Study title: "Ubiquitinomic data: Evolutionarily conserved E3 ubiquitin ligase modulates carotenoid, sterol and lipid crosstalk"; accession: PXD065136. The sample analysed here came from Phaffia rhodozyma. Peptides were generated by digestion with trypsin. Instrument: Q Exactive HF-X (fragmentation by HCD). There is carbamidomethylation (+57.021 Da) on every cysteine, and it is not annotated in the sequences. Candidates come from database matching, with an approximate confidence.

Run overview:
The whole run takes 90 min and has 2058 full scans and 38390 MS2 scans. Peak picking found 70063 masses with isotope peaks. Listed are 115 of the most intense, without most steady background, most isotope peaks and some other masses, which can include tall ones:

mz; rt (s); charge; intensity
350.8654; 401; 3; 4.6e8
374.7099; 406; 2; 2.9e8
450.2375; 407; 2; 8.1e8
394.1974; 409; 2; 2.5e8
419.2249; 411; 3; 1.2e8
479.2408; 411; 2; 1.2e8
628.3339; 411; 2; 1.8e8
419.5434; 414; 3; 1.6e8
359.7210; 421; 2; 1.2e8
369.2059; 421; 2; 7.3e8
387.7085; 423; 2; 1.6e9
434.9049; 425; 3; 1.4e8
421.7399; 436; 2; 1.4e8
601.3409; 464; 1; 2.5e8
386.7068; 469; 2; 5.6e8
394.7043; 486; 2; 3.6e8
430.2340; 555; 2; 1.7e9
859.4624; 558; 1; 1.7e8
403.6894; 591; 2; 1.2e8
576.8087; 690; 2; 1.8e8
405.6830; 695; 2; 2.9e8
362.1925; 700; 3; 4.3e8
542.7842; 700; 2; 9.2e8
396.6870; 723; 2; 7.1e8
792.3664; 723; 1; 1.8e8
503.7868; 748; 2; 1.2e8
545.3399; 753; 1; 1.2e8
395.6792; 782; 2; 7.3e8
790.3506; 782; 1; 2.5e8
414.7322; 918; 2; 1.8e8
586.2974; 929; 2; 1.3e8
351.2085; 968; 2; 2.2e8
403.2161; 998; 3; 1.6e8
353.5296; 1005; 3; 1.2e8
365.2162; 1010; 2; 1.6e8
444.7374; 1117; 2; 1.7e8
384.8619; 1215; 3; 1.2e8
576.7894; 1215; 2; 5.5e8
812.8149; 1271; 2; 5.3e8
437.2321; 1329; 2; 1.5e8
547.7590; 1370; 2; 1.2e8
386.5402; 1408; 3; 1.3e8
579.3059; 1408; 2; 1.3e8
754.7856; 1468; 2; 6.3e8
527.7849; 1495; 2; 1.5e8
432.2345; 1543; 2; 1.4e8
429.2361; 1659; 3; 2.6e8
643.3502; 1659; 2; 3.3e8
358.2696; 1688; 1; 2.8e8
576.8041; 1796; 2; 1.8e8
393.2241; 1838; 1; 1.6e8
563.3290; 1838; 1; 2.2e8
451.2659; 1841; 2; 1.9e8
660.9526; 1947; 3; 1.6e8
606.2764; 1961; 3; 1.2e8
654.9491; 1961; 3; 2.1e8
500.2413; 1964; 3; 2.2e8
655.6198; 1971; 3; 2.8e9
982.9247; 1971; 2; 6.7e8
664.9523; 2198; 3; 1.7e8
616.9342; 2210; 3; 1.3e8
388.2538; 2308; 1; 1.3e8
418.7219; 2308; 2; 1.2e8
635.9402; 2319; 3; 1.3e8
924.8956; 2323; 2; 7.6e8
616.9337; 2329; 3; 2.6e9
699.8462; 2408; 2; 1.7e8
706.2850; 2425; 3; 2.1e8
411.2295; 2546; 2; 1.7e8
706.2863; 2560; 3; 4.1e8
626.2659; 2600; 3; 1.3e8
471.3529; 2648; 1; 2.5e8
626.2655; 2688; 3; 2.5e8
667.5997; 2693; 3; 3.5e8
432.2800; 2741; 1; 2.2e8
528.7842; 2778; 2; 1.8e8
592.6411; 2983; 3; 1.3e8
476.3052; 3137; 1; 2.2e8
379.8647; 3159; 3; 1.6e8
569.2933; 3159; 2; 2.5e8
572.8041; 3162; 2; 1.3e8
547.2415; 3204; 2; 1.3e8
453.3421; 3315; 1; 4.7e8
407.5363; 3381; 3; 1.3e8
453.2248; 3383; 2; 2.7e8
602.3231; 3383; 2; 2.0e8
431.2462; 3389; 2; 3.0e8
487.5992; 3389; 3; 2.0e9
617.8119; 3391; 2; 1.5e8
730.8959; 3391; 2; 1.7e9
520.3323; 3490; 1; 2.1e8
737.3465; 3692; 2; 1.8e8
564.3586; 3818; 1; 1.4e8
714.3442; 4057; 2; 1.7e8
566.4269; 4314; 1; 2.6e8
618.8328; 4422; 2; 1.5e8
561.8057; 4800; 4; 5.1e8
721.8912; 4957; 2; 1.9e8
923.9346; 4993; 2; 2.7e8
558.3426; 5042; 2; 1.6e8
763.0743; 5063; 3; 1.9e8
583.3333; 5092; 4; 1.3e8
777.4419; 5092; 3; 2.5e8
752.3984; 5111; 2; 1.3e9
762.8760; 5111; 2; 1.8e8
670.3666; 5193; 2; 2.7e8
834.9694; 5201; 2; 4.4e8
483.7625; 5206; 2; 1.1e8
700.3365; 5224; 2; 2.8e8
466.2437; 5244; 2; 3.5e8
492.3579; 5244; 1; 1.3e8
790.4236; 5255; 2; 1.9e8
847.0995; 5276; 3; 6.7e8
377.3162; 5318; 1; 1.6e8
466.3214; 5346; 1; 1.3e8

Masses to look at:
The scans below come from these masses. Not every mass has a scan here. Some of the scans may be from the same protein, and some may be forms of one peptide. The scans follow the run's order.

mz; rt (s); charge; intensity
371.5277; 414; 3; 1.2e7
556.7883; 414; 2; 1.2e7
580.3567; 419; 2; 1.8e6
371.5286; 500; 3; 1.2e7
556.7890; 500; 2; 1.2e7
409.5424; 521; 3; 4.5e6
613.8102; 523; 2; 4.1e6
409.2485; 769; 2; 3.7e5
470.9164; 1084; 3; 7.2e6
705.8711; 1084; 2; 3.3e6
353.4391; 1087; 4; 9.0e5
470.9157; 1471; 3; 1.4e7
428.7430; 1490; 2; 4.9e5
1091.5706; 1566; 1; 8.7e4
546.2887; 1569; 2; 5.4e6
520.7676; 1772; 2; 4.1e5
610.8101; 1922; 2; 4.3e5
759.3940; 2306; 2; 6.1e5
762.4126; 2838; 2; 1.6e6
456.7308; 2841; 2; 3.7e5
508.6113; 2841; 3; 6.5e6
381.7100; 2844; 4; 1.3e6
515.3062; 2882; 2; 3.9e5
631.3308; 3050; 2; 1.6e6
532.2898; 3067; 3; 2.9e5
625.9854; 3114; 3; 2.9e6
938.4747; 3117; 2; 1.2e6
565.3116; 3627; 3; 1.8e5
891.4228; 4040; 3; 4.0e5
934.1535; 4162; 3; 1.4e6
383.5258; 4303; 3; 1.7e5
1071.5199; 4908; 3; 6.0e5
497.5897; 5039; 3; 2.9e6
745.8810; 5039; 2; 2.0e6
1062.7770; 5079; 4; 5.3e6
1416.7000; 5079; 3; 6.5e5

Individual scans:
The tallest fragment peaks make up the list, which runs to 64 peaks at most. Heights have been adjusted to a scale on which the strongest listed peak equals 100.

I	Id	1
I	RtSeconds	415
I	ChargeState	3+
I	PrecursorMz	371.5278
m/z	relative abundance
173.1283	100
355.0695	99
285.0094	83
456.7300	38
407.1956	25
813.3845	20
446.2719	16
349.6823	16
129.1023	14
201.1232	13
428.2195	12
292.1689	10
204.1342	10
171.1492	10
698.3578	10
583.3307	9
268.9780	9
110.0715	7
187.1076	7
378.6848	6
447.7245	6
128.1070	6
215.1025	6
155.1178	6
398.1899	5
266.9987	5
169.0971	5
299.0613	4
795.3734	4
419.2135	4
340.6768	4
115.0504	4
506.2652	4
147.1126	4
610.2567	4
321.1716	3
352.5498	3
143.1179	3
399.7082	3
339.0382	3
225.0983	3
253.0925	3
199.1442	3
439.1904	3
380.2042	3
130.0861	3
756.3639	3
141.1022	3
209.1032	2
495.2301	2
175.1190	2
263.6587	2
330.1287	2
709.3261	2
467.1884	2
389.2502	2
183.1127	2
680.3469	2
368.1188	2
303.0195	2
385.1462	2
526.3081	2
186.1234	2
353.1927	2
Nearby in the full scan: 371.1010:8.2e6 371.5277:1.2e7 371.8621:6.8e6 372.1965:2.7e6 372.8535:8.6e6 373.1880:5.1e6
Peak annotations: y(1) +K (147.1126), y(2) +G (204.1342), y(3) +K[+114.0429] (446.2719), y(4) +H (583.3307), y(4)^2+ (292.1689), y(5) +D (698.3578), y(5)^2+ (349.6823), y(6) +D (813.3845), y(6)^2+ (407.1956), y(7)^2+ +V (456.7300), y(8)^2+ +V (506.2652), b(2) +TV (201.1232), y(1)-18 (129.1023), y(1)-17 (130.0861), y(2)-18 (186.1234), y(2)-17 (187.1076), y(5)-18 (680.3469), y(5)-18^2+ (340.6768), y(6)-18 (795.3734), y(6)-18^2+ (398.1899), y(7)-18^2+ (447.7245), b(2)-18 (183.1127), a(2) (173.1283), internal VV-28 (171.1492), internal VV (199.1442), internal VD (215.1025), internal DH-28 (225.0983), internal DH (253.0925), internal VDD (330.1287), internal DDH (368.1188), internal HK[+114.0429] (380.2042), internal VDDH (467.1884), internal DHK[+114.0429] (495.2301), internal DDHK[+114.0429] (610.2567), imm. H (110.0715)
Candidate sequences:
  TVVDDHK[+114.0429]GK | very high, 99%
Source protein: Uncharacterized conserved protein (A0A0F7SU80, Phaffia rhodozyma)

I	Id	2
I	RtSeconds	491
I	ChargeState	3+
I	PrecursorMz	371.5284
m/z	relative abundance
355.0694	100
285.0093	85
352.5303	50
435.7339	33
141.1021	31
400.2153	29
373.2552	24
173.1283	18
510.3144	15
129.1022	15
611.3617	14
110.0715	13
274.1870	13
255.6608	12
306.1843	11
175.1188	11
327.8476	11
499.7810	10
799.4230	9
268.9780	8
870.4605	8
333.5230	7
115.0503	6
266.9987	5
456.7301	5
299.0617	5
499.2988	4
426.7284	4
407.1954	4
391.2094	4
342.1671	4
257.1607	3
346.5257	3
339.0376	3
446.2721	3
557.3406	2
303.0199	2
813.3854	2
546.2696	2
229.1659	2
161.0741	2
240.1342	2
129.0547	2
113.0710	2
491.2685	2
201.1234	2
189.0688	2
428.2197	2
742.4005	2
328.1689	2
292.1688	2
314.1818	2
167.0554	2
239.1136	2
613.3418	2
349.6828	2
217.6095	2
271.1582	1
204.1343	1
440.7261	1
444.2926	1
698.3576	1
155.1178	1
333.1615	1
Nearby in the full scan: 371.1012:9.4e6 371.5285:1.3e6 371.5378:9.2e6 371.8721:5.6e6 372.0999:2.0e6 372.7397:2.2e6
The same precursor as scan 1. Recurring here: scan 1's y(2), y(3), y(4)^2+, y(5), y(5)^2+, y(6), y(6)^2+ and y(7)^2+.
Peak annotations: y(2) +GK (204.1343), y(3) +K[+114.0429] (446.2721), y(4)^2+ +H (292.1688), y(5) +D (698.3576), y(5)^2+ (349.6828), y(6) +D (813.3854), y(6)^2+ (407.1954), y(7)^2+ +V (456.7301), b(2) +TV (201.1234), y(1)-18 (129.1022), a(2) (173.1283), imm. H (110.0715)
Candidate sequences:
  TVVDDHK[+114.0429]GK | high, 90%
Source protein: Uncharacterized conserved protein (A0A0F7SU80, Phaffia rhodozyma)

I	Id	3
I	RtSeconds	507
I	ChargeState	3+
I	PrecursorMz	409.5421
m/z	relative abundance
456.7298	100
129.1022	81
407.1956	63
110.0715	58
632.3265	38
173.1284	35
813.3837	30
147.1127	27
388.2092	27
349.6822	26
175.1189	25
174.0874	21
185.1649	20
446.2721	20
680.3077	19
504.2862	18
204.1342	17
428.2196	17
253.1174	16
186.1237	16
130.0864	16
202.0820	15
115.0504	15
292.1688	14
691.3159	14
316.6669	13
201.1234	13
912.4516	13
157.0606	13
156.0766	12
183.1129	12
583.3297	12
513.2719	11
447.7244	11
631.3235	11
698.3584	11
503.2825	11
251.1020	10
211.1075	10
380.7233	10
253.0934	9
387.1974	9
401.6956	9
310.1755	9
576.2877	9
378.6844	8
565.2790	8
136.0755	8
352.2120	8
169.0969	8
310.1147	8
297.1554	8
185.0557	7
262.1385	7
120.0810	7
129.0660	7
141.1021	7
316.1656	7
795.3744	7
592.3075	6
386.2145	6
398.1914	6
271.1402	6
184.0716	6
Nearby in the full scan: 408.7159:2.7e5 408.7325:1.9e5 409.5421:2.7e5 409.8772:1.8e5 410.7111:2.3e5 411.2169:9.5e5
Against scan 2, the neutral mass is about 114.04 Da heavier. Recurring here: scan 2's y(2), y(3), y(4)^2+, y(5), y(5)^2+, y(6), y(6)^2+ and y(7)^2+.
Peak annotations: y(1) +K (147.1127), y(2) +G (204.1342), y(3) +K[+114.0429] (446.2721), y(4) +H (583.3297), y(4)^2+ (292.1688), y(5) +D (698.3584), y(5)^2+ (349.6822), y(6) +D (813.3837), y(6)^2+ (407.1956), y(7) +V (912.4516), y(7)^2+ (456.7298), y(1)-18 (129.1022), y(1)-17 (130.0864), y(2)-18 (186.1237), y(6)-18 (795.3744), y(6)-18^2+ (398.1914), y(7)-18^2+ (447.7244), b(3)-18 (297.1554), imm. H (110.0715)
Candidate sequences:
  NTVVDDHK[+114.0429]GK | very high, 99%
Source protein: Uncharacterized conserved protein (A0A0F7SU80, Phaffia rhodozyma)

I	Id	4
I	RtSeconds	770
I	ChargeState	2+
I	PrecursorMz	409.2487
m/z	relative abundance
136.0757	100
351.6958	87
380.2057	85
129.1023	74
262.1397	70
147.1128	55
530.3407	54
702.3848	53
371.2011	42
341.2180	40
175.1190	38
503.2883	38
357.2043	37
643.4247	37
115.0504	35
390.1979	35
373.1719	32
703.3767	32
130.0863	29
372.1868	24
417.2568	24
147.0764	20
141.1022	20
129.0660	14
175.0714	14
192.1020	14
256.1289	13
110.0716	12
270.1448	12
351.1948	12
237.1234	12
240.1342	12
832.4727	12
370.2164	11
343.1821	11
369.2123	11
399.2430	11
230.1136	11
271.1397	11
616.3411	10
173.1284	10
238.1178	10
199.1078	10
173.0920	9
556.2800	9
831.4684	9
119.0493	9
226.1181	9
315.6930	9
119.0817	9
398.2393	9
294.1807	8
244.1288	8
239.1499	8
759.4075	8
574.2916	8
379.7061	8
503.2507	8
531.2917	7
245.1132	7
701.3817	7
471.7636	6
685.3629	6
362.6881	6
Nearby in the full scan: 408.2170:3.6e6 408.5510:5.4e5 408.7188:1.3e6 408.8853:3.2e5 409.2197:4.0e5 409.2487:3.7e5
Peak annotations: none made
Candidate sequences: no reliable match

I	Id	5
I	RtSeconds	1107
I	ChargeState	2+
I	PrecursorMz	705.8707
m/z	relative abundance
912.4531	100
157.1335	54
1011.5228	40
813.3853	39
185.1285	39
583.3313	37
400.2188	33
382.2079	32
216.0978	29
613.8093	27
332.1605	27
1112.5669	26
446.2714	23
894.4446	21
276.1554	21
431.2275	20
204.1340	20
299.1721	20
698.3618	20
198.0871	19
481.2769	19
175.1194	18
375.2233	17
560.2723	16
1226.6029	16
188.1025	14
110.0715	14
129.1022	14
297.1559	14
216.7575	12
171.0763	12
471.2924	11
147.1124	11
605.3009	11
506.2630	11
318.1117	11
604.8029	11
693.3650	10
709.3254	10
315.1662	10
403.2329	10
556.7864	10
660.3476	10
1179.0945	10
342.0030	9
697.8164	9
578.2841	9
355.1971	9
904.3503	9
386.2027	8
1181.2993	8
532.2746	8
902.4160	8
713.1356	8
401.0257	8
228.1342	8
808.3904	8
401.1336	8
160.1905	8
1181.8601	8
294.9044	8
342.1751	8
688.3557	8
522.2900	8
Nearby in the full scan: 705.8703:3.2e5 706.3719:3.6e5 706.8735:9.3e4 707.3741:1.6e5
Compared with scan 3, the neutral mass is about 184.12 Da heavier. The peaks in common include that scan's y(1), y(2), y(3), y(4), y(5), y(6) and y(7).
Peak annotations: y(1) +K (147.1124), y(2) +G (204.1340), y(3) +K[+114.0429] (446.2714), y(4) +H (583.3313), y(5) +D (698.3618), y(6) +D (813.3853), y(7) +V (912.4531), y(8) +V (1011.5228), y(8)^2+ (506.2630), y(9) +T (1112.5669), y(9)^2+ (556.7864), y(10) +N (1226.6029), y(10)^2+ (613.8093), b(2) +AL (185.1285), b(3) +N (299.1721), b(4) +T (400.2188), y(1)-18 (129.1022), y(7)-18 (894.4446), y(10)-18^2+ (604.8029), y(10)-17^2+ (605.3009), b(4)-18 (382.2079), b(5)-18 (481.2769), a(2) (157.1335), internal NT-28 (188.1025), internal NT-18 (198.0871), internal NT (216.0978), internal LN (228.1342), internal NTV-18 (297.1559), internal NTV (315.1662), imm. H (110.0715)
Candidate sequences:
  ALNTVVDDHK[+114.0429]GK | very high, 99%
Source protein: Uncharacterized conserved protein (A0A0F7SU80, Phaffia rhodozyma)

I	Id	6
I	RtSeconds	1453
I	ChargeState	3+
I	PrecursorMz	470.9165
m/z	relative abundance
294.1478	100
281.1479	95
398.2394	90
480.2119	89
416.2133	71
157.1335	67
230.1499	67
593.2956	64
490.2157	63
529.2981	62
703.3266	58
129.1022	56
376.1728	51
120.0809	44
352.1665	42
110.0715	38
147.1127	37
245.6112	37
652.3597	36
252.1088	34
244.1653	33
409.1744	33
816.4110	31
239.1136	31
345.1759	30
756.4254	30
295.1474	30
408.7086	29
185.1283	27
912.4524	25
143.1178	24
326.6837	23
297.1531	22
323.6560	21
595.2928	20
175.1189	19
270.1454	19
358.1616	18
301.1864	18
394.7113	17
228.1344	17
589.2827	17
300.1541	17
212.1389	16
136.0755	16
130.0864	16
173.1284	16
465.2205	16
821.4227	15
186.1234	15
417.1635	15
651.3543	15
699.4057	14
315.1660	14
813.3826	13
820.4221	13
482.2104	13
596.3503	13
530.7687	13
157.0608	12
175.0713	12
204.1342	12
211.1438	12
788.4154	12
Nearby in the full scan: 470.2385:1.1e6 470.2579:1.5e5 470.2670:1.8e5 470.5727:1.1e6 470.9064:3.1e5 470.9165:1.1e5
Same neutral mass as scan 5, at another charge, but 6 min later. Shared peaks include scan 5's b(2), y(1), y(2), y(6) and y(7).
Peak annotations: y(1) +K (147.1127), y(2) +G (204.1342), y(6) (813.3826), y(7) +V (912.4524), b(2) +AL (185.1283), y(1)-18 (129.1022), y(1)-17 (130.0864), y(2)-18 (186.1234), a(2) (157.1335), imm. H (110.0715)
Candidate sequences:
  ALNTVVDDHK[+114.0429]GK | moderate, 80%
  anything else | very low, 20%
Source protein: Uncharacterized conserved protein (A0A0F7SU80, Phaffia rhodozyma), if the peptide is right

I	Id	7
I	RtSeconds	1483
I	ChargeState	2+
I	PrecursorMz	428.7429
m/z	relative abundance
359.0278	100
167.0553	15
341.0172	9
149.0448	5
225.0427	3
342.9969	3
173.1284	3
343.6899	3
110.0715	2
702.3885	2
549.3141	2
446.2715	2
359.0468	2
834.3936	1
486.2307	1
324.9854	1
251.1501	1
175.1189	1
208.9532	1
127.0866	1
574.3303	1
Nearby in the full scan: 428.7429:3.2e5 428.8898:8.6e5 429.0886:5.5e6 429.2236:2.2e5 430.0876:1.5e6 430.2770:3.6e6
Peak annotations: y(1) +R (175.1189), y(5) (549.3141), y(6)^2+ +H (343.6899), imm. H (110.0715)
Candidate sequences:
  AVHGFAVR | high, 90%
Source protein: Predicted hydrolase related to dienelactone hydrolase (A0A0F7SFZ4, Phaffia rhodozyma)

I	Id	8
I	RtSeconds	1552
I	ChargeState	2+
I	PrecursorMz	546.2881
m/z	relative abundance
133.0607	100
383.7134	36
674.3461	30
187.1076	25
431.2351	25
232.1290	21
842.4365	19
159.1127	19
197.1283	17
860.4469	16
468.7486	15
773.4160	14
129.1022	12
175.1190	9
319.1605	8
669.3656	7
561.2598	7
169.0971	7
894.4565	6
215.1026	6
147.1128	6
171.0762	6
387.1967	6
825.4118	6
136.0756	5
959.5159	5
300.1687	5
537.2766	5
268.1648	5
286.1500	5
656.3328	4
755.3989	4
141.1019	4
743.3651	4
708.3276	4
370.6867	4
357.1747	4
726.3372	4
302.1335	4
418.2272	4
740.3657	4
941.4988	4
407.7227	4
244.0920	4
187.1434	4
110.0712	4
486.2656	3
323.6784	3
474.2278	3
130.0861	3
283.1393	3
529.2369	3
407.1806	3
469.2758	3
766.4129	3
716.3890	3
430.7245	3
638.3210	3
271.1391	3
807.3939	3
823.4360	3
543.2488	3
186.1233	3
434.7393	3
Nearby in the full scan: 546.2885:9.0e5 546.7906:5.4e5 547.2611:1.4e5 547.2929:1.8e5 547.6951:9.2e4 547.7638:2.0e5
Peak annotations: y(1) +N (133.0607), y(2) +V (232.1290), y(3) +S (319.1605), y(4) +V (418.2272), b(2) +GK[+114.0429] (300.1687), b(3) +S (387.1967), b(4) +S (474.2278), b(5) +S (561.2598), b(6) +I (674.3461), b(7) +V (773.4160), b(8) +S (860.4469), b(8)^2+ (430.7245), b(9) +V (959.5159), y(2)-17 (215.1026), y(3)-17 (302.1335), b(2)-17 (283.1393), b(5)-18 (543.2488), b(6)-18 (656.3328), b(7)-18 (755.3989), b(8)-18 (842.4365), b(9)-18 (941.4988), parent-18^2+ (537.2766), internal VS-28 (159.1127), internal VS-18 (169.0971), internal VS (187.1076)
Candidate sequences:
  GK[+114.0429]SSSIVSVN | very high, 99%
Source protein: Uncharacterized conserved protein (A0A0F7SU80, Phaffia rhodozyma)

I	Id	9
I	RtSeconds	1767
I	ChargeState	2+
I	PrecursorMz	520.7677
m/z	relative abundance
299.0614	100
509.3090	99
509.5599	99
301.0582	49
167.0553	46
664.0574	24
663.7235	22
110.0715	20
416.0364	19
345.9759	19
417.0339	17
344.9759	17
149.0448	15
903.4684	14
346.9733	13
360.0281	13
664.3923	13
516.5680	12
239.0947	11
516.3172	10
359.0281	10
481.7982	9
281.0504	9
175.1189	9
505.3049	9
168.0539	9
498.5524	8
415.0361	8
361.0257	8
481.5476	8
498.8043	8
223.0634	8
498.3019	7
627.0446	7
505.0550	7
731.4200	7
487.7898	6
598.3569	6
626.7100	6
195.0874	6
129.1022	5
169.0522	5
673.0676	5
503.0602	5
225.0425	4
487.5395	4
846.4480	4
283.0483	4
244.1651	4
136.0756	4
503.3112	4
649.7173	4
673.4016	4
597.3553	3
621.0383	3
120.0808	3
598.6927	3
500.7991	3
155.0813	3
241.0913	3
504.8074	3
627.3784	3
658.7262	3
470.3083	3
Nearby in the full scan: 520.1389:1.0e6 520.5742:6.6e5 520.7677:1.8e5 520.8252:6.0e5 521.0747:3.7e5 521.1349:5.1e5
Peak annotations: y(1) +R (175.1189), y(4) +PVV (470.3083), y(6) +FN (731.4200), y(7) +D (846.4480), y(8) +G (903.4684), b(2) +HG (195.0874), imm. H (110.0715), imm. F (120.0808)
Candidate sequences:
  HGDFNPVVR | high, 90%
Source protein: Ribosome biogenesis protein NSA1 (A0A0F7SIT3, Phaffia rhodozyma)

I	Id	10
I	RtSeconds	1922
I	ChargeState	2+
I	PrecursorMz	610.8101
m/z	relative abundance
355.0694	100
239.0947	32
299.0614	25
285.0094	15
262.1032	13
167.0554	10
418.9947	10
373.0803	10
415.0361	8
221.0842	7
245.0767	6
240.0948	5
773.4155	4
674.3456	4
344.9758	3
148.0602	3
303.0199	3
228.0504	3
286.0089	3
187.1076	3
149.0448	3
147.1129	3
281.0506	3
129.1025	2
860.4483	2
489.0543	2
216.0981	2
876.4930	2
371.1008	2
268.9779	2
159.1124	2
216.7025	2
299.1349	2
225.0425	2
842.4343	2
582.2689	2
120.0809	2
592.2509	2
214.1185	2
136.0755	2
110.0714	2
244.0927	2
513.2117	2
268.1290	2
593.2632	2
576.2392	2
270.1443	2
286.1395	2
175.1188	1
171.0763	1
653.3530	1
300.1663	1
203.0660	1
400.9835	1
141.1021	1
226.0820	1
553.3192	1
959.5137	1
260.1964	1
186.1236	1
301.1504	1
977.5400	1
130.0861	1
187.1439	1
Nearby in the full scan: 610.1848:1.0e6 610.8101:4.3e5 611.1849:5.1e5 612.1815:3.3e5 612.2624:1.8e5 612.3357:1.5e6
Relative to scan 8, this peptide measures about 129.04 Da heavier. Shared peaks include scan 8's b(2), b(6), b(7), b(8) and b(9). Shifted by that mass: that scan's y(1) to 262.1032 (y(2) here).
Peak annotations: y(1) +E (148.0602), y(2) +N (262.1032), b(2) +GK[+114.0429] (300.1663), b(6) (674.3456), b(7) +V (773.4155), b(8) +S (860.4483), b(9) +V (959.5137), y(2)-18 (244.0927), y(2)-17 (245.0767), b(8)-18 (842.4343)
Candidate sequences:
  GK[+114.0429]SSSIVSVNE | high, 90%
Source protein: Uncharacterized conserved protein (A0A0F7SU80, Phaffia rhodozyma)

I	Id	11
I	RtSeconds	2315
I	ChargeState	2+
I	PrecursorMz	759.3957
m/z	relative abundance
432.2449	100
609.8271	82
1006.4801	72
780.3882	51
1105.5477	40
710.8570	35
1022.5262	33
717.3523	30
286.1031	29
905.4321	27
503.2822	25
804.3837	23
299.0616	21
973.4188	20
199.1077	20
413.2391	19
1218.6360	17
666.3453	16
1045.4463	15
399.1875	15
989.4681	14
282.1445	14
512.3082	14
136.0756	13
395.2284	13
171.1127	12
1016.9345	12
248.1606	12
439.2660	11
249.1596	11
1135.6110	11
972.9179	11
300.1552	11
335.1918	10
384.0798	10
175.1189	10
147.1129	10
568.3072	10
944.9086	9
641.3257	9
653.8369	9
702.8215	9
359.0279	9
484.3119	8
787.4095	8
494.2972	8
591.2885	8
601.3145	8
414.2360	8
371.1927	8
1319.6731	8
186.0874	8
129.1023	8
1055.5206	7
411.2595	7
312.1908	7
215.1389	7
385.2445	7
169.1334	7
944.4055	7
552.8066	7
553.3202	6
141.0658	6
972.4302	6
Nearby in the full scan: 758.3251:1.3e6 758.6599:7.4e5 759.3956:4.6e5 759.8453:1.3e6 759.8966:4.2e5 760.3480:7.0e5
Peak annotations: y(1) +R (175.1189), y(7) (717.3523), y(8) +S (804.3837), y(9) +T (905.4321), y(10) +T (1006.4801), y(11) +V (1105.5477), y(12) +L (1218.6360), y(13) +T (1319.6731), b(2) +TP (199.1077), b(3) +T (300.1552), b(4) +L (413.2391), b(5) +V (512.3082), b(3)-18 (282.1445), b(4)-18 (395.2284), b(5)-18 (494.2972), a(2) (171.1127), a(4) (385.2445), a(5) (484.3119), internal TL (215.1389), internal PTL (312.1908), internal PTLV (411.2595)
Candidate sequences:
  TPTLVTTSPSSSPSR | very high, 99%
Source protein: Predicted membrane protein (A0A0F7SG28, Phaffia rhodozyma)

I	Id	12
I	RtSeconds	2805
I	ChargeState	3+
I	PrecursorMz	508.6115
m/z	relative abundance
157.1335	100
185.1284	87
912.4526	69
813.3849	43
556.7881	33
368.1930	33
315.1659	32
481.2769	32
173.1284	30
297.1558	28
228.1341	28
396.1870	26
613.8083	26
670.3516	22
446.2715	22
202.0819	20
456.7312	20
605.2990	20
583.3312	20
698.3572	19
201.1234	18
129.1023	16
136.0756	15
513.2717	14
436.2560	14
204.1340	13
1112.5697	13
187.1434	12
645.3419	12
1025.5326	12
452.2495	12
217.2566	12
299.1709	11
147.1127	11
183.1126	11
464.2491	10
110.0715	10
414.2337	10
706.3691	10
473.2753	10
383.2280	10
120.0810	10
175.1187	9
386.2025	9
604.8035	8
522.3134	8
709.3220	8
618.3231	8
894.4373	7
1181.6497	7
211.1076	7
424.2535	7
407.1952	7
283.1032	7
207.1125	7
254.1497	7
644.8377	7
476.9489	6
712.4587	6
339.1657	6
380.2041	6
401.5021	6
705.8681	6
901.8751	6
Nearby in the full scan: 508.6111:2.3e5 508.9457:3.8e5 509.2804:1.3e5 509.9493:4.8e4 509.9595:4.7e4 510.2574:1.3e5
Relative to scan 5, this peptide measures about 113.09 Da heavier. Shared peaks include scan 5's y(3), y(4), y(5), y(6), y(7), y(9), y(9)^2+ and y(10)^2+.
Peak annotations: y(1) +K (147.1127), y(2) +G (204.1340), y(3) +K[+114.0429] (446.2715), y(4) +H (583.3312), y(5) +D (698.3572), y(6) +D (813.3849), y(6)^2+ (407.1952), y(7) +V (912.4526), y(7)^2+ (456.7312), y(9) +TV (1112.5697), y(9)^2+ (556.7881), y(10)^2+ +N (613.8083), y(11)^2+ +L (670.3516), y(12)^2+ +A (705.8681), b(2) +LA (185.1284), y(1)-18 (129.1023), y(7)-18 (894.4373), y(10)-18^2+ (604.8035), y(10)-17^2+ (605.2990), a(2) (157.1335), internal TV-28 (173.1284), internal TV-18 (183.1126), internal TV (201.1234), internal LN (228.1341), internal NTV-18 (297.1558), internal ALN (299.1709), internal NTV (315.1659), internal HK[+114.0429] (380.2041), internal NTVV (414.2337), imm. H (110.0715), y(12)^2+ 13C (706.3691)
Candidate sequences:
  LALNTVVDDHK[+114.0429]GK | very high, 99%
Source protein: Uncharacterized conserved protein (A0A0F7SU80, Phaffia rhodozyma)

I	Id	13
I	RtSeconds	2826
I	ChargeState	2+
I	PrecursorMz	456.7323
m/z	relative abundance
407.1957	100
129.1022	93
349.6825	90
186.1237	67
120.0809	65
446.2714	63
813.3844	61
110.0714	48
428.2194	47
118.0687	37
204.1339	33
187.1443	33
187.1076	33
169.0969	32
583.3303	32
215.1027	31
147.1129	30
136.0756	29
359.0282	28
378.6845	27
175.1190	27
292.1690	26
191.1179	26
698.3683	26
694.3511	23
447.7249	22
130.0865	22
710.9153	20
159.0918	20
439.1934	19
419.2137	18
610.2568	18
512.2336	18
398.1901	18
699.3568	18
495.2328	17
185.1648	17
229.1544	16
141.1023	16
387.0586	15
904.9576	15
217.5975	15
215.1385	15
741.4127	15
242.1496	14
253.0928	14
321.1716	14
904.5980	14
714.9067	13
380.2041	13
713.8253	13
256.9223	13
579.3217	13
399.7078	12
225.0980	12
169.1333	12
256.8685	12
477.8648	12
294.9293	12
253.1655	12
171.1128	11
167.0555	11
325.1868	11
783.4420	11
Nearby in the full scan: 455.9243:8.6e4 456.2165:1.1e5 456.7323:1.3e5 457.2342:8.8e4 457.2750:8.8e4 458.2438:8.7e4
Against scan 1, this peptide measures about 200.11 Da lighter. The peaks in common include that scan's y(1), y(2), y(3), y(4), y(4)^2+, y(5)^2+, y(6) and y(6)^2+.
Peak annotations: y(1) +K (147.1129), y(2) +G (204.1339), y(3) +K[+114.0429] (446.2714), y(4) +H (583.3303), y(4)^2+ (292.1690), y(5)^2+ +D (349.6825), y(6) +D (813.3844), y(6)^2+ (407.1957), b(2) +VD (215.1027), y(1)-18 (129.1022), y(1)-17 (130.0865), y(2)-18 (186.1237), y(6)-18^2+ (398.1901), a(2) (187.1076), parent-18^2+ (447.7249), internal DHK[+114.0429] (495.2328), internal DDHK[+114.0429] (610.2568), imm. H (110.0714)
Candidate sequences:
  VDDHK[+114.0429]GK | very high, 99%
Source protein: Uncharacterized conserved protein (A0A0F7SU80, Phaffia rhodozyma)

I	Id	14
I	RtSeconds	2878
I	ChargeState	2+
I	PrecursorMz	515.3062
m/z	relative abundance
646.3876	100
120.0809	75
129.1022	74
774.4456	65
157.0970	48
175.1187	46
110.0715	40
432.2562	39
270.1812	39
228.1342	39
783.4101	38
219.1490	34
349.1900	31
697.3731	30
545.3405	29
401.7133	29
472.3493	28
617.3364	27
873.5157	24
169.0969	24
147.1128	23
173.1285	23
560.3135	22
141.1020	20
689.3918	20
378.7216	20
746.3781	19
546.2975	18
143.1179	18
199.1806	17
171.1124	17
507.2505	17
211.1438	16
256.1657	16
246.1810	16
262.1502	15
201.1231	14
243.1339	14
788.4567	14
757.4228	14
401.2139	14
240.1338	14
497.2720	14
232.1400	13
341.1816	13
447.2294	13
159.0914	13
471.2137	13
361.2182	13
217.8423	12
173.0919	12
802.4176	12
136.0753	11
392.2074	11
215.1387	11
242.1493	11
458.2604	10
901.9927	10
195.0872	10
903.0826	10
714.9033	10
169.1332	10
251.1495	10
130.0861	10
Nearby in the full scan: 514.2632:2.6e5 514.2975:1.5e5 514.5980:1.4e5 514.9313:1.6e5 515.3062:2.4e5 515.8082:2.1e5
Peak annotations: y(1) +R (175.1187), y(2) +S (262.1502), y(3) +V (361.2182), y(4) +A (432.2562), y(5) +L (545.3405), y(6) +T (646.3876), y(7) +Q (774.4456), y(8) +V (873.5157), b(2) +GV (157.0970), b(3) +V (256.1657), y(7)-17 (757.4228), y(7)-18^2+ (378.7216), a(2) (129.1022)
Candidate sequences:
  GVVQTLAVSR | very high, 99%
Source protein: Ribosome biogenesis protein NSA1 (A0A0F7SIT3, Phaffia rhodozyma)
Likely interfering peptide: WFHIQGSR/2 at m/z 515.76, with y(4) (447.2294), b(3) (471.2137), y(5) (560.3135), y(6) (697.3731)

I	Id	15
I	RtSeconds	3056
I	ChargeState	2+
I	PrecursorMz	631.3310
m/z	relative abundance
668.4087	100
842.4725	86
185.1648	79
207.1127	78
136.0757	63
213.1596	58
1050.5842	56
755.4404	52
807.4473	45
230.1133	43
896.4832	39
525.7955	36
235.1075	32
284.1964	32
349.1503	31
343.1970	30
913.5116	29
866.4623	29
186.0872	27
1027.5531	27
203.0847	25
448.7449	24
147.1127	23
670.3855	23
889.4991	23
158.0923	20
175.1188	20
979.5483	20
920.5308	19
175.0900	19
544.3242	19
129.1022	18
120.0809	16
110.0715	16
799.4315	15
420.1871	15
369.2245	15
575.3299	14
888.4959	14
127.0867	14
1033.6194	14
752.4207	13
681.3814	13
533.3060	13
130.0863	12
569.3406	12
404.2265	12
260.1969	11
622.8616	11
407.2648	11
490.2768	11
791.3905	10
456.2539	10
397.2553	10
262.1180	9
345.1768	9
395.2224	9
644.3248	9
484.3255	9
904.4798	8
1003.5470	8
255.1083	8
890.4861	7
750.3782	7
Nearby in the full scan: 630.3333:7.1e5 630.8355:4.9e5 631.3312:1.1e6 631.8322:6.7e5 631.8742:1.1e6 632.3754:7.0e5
Peak annotations: y(1) +R (175.1188), y(4) +PVL (484.3255), y(6) +PS (668.4087), y(7) +S (755.4404), y(8) +S (842.4725), y(9) +A (913.5116), y(10) +N (1027.5531), b(2) +SF (235.1075), b(3) +N (349.1503), b(4) +A (420.1871), y(1)-17 (158.0923), y(9)-17 (896.4832), y(9)-17^2+ (448.7449), a(2) (207.1127), imm. F (120.0809)
Candidate sequences:
  SFNASSPSPVLR | very high, 99%
Source protein: Uncharacterized protein (A0A0F7SHE2, Phaffia rhodozyma)

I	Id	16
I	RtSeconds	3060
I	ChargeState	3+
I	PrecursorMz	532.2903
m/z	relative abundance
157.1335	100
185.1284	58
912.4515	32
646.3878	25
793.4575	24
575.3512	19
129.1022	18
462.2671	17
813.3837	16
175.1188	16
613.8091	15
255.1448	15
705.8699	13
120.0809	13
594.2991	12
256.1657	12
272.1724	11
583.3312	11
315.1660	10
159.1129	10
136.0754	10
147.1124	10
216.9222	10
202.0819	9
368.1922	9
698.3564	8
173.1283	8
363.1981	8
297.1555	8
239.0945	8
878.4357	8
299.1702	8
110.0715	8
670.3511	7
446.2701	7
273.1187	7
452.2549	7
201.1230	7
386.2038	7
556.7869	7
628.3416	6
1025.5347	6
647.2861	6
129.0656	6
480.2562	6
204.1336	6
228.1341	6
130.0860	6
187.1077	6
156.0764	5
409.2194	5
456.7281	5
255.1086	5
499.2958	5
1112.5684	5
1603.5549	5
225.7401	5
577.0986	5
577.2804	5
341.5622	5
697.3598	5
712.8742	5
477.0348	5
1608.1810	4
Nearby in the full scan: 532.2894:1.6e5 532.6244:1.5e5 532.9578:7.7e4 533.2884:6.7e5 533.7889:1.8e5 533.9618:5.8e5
Compared with scan 12, the neutral mass is about 71.04 Da heavier. The peaks in common include that scan's y(6), y(7), y(7)^2+, y(9), y(9)^2+, y(10)^2+, y(11)^2+ and y(12)^2+. Shifted by that mass: that scan's b(2) to 256.1657 (b(3) here).
Peak annotations: y(1) +K (147.1124), y(2) +G (204.1336), y(3) +K[+114.0429] (446.2701), y(4) +H (583.3312), y(5) +D (698.3564), y(6) +D (813.3837), y(7) +V (912.4515), y(7)^2+ (456.7281), y(9) +TV (1112.5684), y(9)^2+ (556.7869), y(10)^2+ +N (613.8091), y(11)^2+ +L (670.3511), y(12)^2+ +A (705.8699), b(2) +AL (185.1284), b(3) +A (256.1657), y(1)-18 (129.1022), y(1)-17 (130.0860), y(2)-17 (187.1077), y(12)-17^2+ (697.3598), a(2) (157.1335), internal TV-28 (173.1283), internal TV (201.1230), internal LN (228.1341), internal NTV-18 (297.1555), internal ALN (299.1702), internal NTV (315.1660), imm. H (110.0715)
Candidate sequences:
  ALALNTVVDDHK[+114.0429]GK | very high, 99%
Source protein: Uncharacterized conserved protein (A0A0F7SU80, Phaffia rhodozyma)

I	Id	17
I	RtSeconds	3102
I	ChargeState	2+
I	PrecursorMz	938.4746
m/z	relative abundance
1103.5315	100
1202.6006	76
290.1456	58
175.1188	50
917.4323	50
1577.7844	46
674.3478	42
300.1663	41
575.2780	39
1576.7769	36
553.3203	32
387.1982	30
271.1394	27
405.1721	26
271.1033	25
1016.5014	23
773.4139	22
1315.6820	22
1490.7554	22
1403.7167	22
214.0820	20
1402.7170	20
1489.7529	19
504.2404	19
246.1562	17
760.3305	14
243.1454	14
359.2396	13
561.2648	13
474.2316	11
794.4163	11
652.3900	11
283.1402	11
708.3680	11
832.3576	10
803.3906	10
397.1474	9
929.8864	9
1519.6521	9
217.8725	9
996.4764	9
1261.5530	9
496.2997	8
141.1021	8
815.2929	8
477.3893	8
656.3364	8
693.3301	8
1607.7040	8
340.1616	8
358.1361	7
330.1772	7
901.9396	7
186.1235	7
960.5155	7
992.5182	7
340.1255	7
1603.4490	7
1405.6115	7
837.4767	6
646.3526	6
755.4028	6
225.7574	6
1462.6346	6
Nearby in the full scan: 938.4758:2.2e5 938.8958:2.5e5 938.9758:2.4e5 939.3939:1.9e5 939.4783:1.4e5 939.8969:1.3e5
Against scan 10, the neutral mass is about 655.33 Da heavier. Recurring here: scan 10's b(2), b(6) and b(7). Moved by the same mass: scan 10's y(1) to 803.3906 (y(7) here), y(2) to 917.4323 (y(8) here).
Peak annotations: y(1) +R (175.1188), y(2) +D (290.1456), y(3) +D (405.1721), y(4) +V (504.2404), y(5) +A (575.2780), y(7) +EV (803.3906), y(8) +N (917.4323), y(9) +V (1016.5014), y(10) +S (1103.5315), y(12) +IV (1315.6820), y(13) +S (1402.7170), y(14) +S (1489.7529), y(15) +S (1576.7769), b(2) +GK[+114.0429] (300.1663), b(3) +S (387.1982), b(4) +S (474.2316), b(5) +S (561.2648), b(6) +I (674.3478), b(7) +V (773.4139), b(11) (1202.6006), b(2)-17 (283.1402), b(6)-18 (656.3364), b(7)-18 (755.4028), a(6) (646.3526), internal K[+114.0429]S (330.1772), y(13) 13C (1403.7167), y(14) 13C (1490.7554), y(15) 13C (1577.7844)
Candidate sequences:
  GK[+114.0429]SSSIVSVNEVAVDDR | very high, 99%
Source protein: Uncharacterized conserved protein (A0A0F7SU80, Phaffia rhodozyma)

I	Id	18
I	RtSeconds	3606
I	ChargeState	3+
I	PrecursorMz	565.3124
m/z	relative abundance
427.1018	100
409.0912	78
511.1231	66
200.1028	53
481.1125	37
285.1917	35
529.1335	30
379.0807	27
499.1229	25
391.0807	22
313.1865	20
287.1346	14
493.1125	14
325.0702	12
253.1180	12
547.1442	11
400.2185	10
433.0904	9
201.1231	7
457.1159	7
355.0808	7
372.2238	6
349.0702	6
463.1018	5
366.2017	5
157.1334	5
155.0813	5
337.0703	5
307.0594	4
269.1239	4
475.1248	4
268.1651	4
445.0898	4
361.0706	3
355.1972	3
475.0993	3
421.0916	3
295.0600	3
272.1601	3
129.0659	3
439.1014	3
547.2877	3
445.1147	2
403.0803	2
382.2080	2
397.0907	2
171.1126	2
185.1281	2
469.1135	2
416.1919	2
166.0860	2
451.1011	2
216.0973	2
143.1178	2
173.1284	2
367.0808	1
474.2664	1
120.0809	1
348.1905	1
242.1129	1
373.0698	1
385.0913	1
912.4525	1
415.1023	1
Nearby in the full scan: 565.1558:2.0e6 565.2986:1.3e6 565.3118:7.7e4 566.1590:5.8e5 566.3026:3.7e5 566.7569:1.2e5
Peak annotations: none made
Candidate sequences: unknown

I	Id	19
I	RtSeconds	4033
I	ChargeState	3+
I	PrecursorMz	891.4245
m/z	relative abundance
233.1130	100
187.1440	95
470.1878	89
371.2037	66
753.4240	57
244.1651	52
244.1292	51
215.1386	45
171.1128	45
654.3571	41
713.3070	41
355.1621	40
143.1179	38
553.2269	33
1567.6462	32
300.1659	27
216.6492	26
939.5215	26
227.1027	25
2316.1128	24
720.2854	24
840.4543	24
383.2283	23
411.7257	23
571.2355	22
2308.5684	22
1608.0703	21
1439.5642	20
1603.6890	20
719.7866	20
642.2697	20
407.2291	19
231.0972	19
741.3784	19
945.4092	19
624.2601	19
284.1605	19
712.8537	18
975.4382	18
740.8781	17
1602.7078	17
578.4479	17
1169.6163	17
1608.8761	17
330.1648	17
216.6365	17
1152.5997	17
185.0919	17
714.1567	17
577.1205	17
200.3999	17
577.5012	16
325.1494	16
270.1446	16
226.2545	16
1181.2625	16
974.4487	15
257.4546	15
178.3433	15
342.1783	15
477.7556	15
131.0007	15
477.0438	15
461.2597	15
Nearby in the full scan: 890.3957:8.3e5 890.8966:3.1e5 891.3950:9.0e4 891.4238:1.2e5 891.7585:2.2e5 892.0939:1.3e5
Peak annotations: y(2) +VD (233.1130), y(9) (945.4092), b(2) +GK[+114.0429] (300.1659), b(3) +A (371.2037), b(6) +PSV (654.3571), b(7) +V (753.4240), b(8) +S (840.4543), b(9) +V (939.5215), b(11) +TE (1169.6163), b(8)-18^2+ (411.7257), b(9)-18^2+ (461.2597), b(11)-17 (1152.5997), internal TAA (244.1292), internal PSV (284.1605), internal VTE (330.1648), internal PEQ (355.1621), internal PSVV (383.2283), internal NEEP (470.1878), internal PEQDT (571.2355), internal PEQDTA (642.2697)
Candidate sequences:
  GK[+114.0429]APSVVSVTEVSNEEPEQDTAAVD | high, 90%
Source protein: Uncharacterized conserved protein (A0A0F7SU80, Phaffia rhodozyma)

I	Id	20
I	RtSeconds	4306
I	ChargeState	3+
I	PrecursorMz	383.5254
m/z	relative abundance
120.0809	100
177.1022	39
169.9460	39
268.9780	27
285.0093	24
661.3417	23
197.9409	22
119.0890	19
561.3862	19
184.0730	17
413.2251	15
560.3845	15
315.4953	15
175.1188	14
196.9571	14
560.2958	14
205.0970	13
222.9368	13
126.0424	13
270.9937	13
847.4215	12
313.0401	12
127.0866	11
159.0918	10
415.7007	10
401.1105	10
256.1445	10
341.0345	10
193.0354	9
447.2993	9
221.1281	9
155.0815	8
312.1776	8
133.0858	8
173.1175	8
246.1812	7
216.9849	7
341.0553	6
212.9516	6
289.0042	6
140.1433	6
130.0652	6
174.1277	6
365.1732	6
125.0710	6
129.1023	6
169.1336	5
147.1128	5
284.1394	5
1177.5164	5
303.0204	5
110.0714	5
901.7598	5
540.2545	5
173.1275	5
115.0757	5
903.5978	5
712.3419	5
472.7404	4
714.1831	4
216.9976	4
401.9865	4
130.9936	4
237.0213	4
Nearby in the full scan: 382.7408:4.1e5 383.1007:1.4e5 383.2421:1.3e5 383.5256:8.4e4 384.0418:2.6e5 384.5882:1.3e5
Peak annotations: y(1) +R (175.1188), y(2) +H (312.1776), y(3) +T (413.2251), y(4) +F (560.2958), y(5) +T (661.3417), y(6) +W (847.4215), y(7)^2+ +P (472.7404), y(7)^3+ (315.4953), b(2) +FG (205.0970), y(6)-17^2+ (415.7007), b(3)-18 (284.1394), a(2) (177.1022), imm. H (110.0714), imm. F (120.0809), imm. W (159.0918)
Candidate sequences:
  FGPWTFTHR | very high, 99%
Source protein: Predicted hydrolase related to dienelactone hydrolase (A0A0F7SFZ4, Phaffia rhodozyma)

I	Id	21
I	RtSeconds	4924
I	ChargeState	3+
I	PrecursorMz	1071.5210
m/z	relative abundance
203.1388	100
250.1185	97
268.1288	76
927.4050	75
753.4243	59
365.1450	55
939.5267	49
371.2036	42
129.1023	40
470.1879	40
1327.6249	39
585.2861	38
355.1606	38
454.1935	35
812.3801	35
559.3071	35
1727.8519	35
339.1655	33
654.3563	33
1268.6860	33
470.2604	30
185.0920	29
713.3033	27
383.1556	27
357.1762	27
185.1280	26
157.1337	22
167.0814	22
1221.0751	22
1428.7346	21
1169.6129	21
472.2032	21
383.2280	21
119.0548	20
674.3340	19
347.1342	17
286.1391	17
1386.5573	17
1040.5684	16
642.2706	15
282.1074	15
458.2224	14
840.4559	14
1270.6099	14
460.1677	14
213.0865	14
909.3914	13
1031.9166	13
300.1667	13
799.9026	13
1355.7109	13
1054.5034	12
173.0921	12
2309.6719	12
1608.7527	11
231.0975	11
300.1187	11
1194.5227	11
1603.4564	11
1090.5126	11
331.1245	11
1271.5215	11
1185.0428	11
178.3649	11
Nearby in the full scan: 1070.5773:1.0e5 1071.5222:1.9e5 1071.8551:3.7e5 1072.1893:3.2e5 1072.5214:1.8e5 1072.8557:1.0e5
Against scan 19, the neutral mass is about 540.29 Da heavier. The peaks in common include that scan's b(2), b(3), b(6), b(7), b(8), b(9) and b(11).
Peak annotations: y(2) +LA (203.1388), y(6) (559.3071), y(7) +D (674.3340), b(2) +GK[+114.0429] (300.1667), b(3) +A (371.2036), b(6) +PSV (654.3563), b(7) +V (753.4243), b(8) +S (840.4559), b(9) +V (939.5267), b(10) +T (1040.5684), b(11) +E (1169.6129), b(12) +V (1268.6860), b(13) +S (1355.7109), b(15)^2+ +NE (799.9026), b(16) +E (1727.8519), b(25)^2+ (1327.6249), y(2)-18 (185.1280), internal DPS-18 (282.1074), internal AVD (286.1391), internal DPS (300.1187), internal SNE (331.1245), internal PEQ (355.1606), internal AAVD (357.1762), internal PSVV (383.2280), internal SNEE (460.1677), internal NEEP (470.1879), internal PSVVS (470.2604), internal PEQDTA (642.2706)
Candidate sequences:
  GK[+114.0429]APSVVSVTEVSNEEPEQDTAAVDPSTALA | very high, 99%
Source protein: Uncharacterized conserved protein (A0A0F7SU80, Phaffia rhodozyma)

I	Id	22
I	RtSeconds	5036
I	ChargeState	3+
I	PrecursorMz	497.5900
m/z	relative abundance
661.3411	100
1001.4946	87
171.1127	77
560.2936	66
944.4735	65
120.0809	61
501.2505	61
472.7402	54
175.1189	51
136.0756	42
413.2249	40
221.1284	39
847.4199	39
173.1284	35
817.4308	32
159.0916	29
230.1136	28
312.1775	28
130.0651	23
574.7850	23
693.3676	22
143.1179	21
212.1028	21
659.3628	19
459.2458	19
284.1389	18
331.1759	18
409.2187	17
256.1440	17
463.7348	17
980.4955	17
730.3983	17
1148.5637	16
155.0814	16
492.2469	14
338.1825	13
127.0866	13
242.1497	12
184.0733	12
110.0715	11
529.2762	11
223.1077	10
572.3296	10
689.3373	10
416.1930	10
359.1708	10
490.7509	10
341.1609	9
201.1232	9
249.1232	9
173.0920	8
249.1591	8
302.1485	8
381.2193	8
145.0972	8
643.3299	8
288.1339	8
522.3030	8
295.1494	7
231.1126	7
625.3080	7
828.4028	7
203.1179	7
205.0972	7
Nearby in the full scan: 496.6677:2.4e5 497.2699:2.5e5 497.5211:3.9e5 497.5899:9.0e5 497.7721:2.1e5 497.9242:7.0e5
Against scan 20, the neutral mass is about 342.19 Da heavier. Recurring here: that scan's y(1), y(2), y(3), y(4), y(5), y(6) and y(7)^2+.
Peak annotations: y(1) +R (175.1189), y(2) +H (312.1775), y(3) +T (413.2249), y(4) +F (560.2936), y(5) +T (661.3411), y(5)^2+ (331.1759), y(6) +W (847.4199), y(7) +P (944.4735), y(7)^2+ (472.7402), y(8) +G (1001.4946), y(8)^2+ (501.2505), y(9) +F (1148.5637), y(9)^2+ (574.7850), y(10)^2+ +T (625.3080), y(12)^2+ +GA (689.3373), b(2) +LG (171.1127), b(3) +A (242.1497), y(2)-17 (295.1494), y(5)-18 (643.3299), y(7)-18^2+ (463.7348), y(8)-18^2+ (492.2469), b(6)-18 (529.2762), a(2) (143.1179), internal GP-28 (127.0866), internal AT-28 (145.0972), internal GP (155.0814), internal AT (173.0920), internal FG (205.0972), internal GAT-18 (212.1028), internal TF-28 (221.1284), internal GAT (230.1136), internal TF-18 (231.1126), internal TF (249.1232), internal PW-28 (256.1440), internal PW (284.1389), internal WT (288.1339), internal FGP (302.1485), internal GPW (341.1609), imm. H (110.0715), imm. F (120.0809), imm. W (159.0916)
Candidate sequences:
  LGATFGPWTFTHR | very high, 99%
Source protein: Predicted hydrolase related to dienelactone hydrolase (A0A0F7SFZ4, Phaffia rhodozyma)

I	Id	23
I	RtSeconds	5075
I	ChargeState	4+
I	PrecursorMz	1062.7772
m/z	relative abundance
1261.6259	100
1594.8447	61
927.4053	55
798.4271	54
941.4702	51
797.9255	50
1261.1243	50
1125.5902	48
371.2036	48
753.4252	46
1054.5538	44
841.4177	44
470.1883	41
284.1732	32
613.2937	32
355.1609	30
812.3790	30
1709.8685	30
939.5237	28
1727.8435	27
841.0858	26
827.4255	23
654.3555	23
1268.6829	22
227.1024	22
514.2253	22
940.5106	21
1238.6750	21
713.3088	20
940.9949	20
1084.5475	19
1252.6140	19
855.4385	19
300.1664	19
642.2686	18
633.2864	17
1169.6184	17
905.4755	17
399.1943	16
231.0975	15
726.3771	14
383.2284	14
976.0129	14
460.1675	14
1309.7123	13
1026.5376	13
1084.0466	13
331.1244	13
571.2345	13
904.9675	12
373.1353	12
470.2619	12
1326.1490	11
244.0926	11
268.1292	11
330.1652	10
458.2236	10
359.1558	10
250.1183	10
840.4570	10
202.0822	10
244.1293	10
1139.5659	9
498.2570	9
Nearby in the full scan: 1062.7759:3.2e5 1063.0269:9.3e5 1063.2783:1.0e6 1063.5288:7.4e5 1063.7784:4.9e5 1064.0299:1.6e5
Compared with scan 21, the neutral mass is about 1035.54 Da heavier. The peaks in common include scan 21's b(3), b(6), b(7), b(8), b(9), b(11), b(12) and b(16). Moved by the same mass: that scan's y(2) to 1238.6750 (y(11) here), y(6) to 1594.8447 (y(15) here), y(7) to 1709.8685 (y(16) here).
Peak annotations: y(2) +HK (284.1732), y(3) +D (399.1943), y(4) +D (514.2253), y(5) +V (613.2937), y(6) +I (726.3771), y(7) +T (827.4255), y(8) +N (941.4702), y(9) +L (1054.5538), y(10) +A (1125.5902), y(11) +L (1238.6750), y(12) +A (1309.7123), y(15) +PST (1594.8447), y(15)^2+ (797.9255), y(16) +D (1709.8685), y(16)^2+ (855.4385), y(17)^2+ +V (904.9675), y(19)^2+ +AA (976.0129), y(20)^2+ +T (1026.5376), y(21)^2+ +D (1084.0466), y(24)^2+ +PEQ (1261.1243), y(24)^3+ (841.0858), b(2) +GK[+114.0429] (300.1664), b(3) +A (371.2036), b(6) +PSV (654.3555), b(7) +V (753.4252), b(8) +S (840.4570), b(9) +V (939.5237), b(9)^2+ (470.2619), b(11) +TE (1169.6184), b(12) +V (1268.6829), b(16) (1727.8435), y(22)-17^2+ (1139.5659), y(24)-17^2+ (1252.6140), internal SN (202.0822), internal EP (227.1024), internal TE (231.0975), internal NE (244.0926), internal TAA (244.1293), internal VTE (330.1652), internal SNE (331.1244), internal PEQ (355.1609), internal DTAA (359.1558), internal NEE (373.1353), internal PSVV (383.2284), internal SNEE (460.1675), internal NEEP (470.1883), internal PEQDT (571.2345), internal PEQDTA (642.2686), y(15)^2+ 13C (798.4271), y(24)^3+ 13C (841.4177), y(17)^2+ 13C (905.4755), y(21)^2+ 13C (1084.5475), y(24)^2+ 13C (1261.6259)
Candidate sequences:
  GK[+114.0429]APSVVSVTEVSNEEPEQDTAAVDPSTALALNTIVDDHK | very high, 99%
Source protein: Uncharacterized conserved protein (A0A0F7SU80, Phaffia rhodozyma)

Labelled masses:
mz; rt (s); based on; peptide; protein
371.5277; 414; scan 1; TVVDDHK[+114.0429]GK; Uncharacterized conserved protein (A0A0F7SU80)
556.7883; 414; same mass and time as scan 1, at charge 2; TVVDDHK[+114.0429]GK; Uncharacterized conserved protein (A0A0F7SU80)
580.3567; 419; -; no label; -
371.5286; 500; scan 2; TVVDDHK[+114.0429]GK; Uncharacterized conserved protein (A0A0F7SU80)
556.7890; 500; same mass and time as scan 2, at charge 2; TVVDDHK[+114.0429]GK; Uncharacterized conserved protein (A0A0F7SU80)
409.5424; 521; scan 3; NTVVDDHK[+114.0429]GK; Uncharacterized conserved protein (A0A0F7SU80)
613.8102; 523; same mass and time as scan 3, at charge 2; NTVVDDHK[+114.0429]GK; Uncharacterized conserved protein (A0A0F7SU80)
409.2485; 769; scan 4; no label; -
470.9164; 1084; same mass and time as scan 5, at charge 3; ALNTVVDDHK[+114.0429]GK; Uncharacterized conserved protein (A0A0F7SU80)
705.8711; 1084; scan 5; ALNTVVDDHK[+114.0429]GK; Uncharacterized conserved protein (A0A0F7SU80)
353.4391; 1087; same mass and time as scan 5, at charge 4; ALNTVVDDHK[+114.0429]GK; Uncharacterized conserved protein (A0A0F7SU80)
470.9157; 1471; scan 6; ALNTVVDDHK[+114.0429]GK (uncertain); Uncharacterized conserved protein (A0A0F7SU80), if the peptide is right
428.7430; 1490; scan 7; AVHGFAVR; Predicted hydrolase related to dienelactone hydrolase (A0A0F7SFZ4)
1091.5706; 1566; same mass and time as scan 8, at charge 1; GK[+114.0429]SSSIVSVN; Uncharacterized conserved protein (A0A0F7SU80)
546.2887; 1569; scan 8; GK[+114.0429]SSSIVSVN; Uncharacterized conserved protein (A0A0F7SU80)
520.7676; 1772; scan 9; HGDFNPVVR; Ribosome biogenesis protein NSA1 (A0A0F7SIT3)
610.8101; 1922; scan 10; GK[+114.0429]SSSIVSVNE; Uncharacterized conserved protein (A0A0F7SU80)
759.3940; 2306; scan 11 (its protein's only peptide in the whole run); TPTLVTTSPSSSPSR; Predicted membrane protein (A0A0F7SG28) (rests on one peptide)
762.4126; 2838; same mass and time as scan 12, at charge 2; LALNTVVDDHK[+114.0429]GK; Uncharacterized conserved protein (A0A0F7SU80)
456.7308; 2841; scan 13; VDDHK[+114.0429]GK; Uncharacterized conserved protein (A0A0F7SU80)
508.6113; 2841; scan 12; LALNTVVDDHK[+114.0429]GK; Uncharacterized conserved protein (A0A0F7SU80)
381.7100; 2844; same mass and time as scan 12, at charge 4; LALNTVVDDHK[+114.0429]GK; Uncharacterized conserved protein (A0A0F7SU80)
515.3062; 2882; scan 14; GVVQTLAVSR; Ribosome biogenesis protein NSA1 (A0A0F7SIT3)
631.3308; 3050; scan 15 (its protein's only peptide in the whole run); SFNASSPSPVLR; Uncharacterized protein (A0A0F7SHE2) (rests on one peptide)
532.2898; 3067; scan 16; ALALNTVVDDHK[+114.0429]GK; Uncharacterized conserved protein (A0A0F7SU80)
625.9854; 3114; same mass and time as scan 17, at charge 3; GK[+114.0429]SSSIVSVNEVAVDDR; Uncharacterized conserved protein (A0A0F7SU80)
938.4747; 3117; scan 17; GK[+114.0429]SSSIVSVNEVAVDDR; Uncharacterized conserved protein (A0A0F7SU80)
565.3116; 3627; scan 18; no label; -
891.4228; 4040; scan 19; GK[+114.0429]APSVVSVTEVSNEEPEQDTAAVD; Uncharacterized conserved protein (A0A0F7SU80)
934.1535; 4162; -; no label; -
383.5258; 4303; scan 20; FGPWTFTHR; Predicted hydrolase related to dienelactone hydrolase (A0A0F7SFZ4)
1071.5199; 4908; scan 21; GK[+114.0429]APSVVSVTEVSNEEPEQDTAAVDPSTALA; Uncharacterized conserved protein (A0A0F7SU80)
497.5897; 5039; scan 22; LGATFGPWTFTHR; Predicted hydrolase related to dienelactone hydrolase (A0A0F7SFZ4)
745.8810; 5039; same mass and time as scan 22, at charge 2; LGATFGPWTFTHR; Predicted hydrolase related to dienelactone hydrolase (A0A0F7SFZ4)
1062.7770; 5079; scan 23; GK[+114.0429]APSVVSVTEVSNEEPEQDTAAVDPSTALALNTIVDDHK; Uncharacterized conserved protein (A0A0F7SU80)
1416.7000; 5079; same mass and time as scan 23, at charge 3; GK[+114.0429]APSVVSVTEVSNEEPEQDTAAVDPSTALALNTIVDDHK; Uncharacterized conserved protein (A0A0F7SU80)

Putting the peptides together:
- Scans 1, 2, 3, 5, 8, 10, 12, 13, 16, 17, 19, 21 and 23: 12 peptides of Uncharacterized conserved protein (A0A0F7SU80, Phaffia rhodozyma). These scans cover residues 246-267 and 284-335 of its 1109 residues. Scan 6 may belong here too.
- Scans 7, 20 and 22: 3 peptides of Predicted hydrolase related to dienelactone hydrolase (A0A0F7SFZ4, Phaffia rhodozyma). These scans cover residues 113-125 and 238-245 of its 272 residues.
- Scans 9 and 14: 2 peptides of Ribosome biogenesis protein NSA1 (A0A0F7SIT3, Phaffia rhodozyma). These scans cover residues 71-79 and 97-106 of its 557 residues.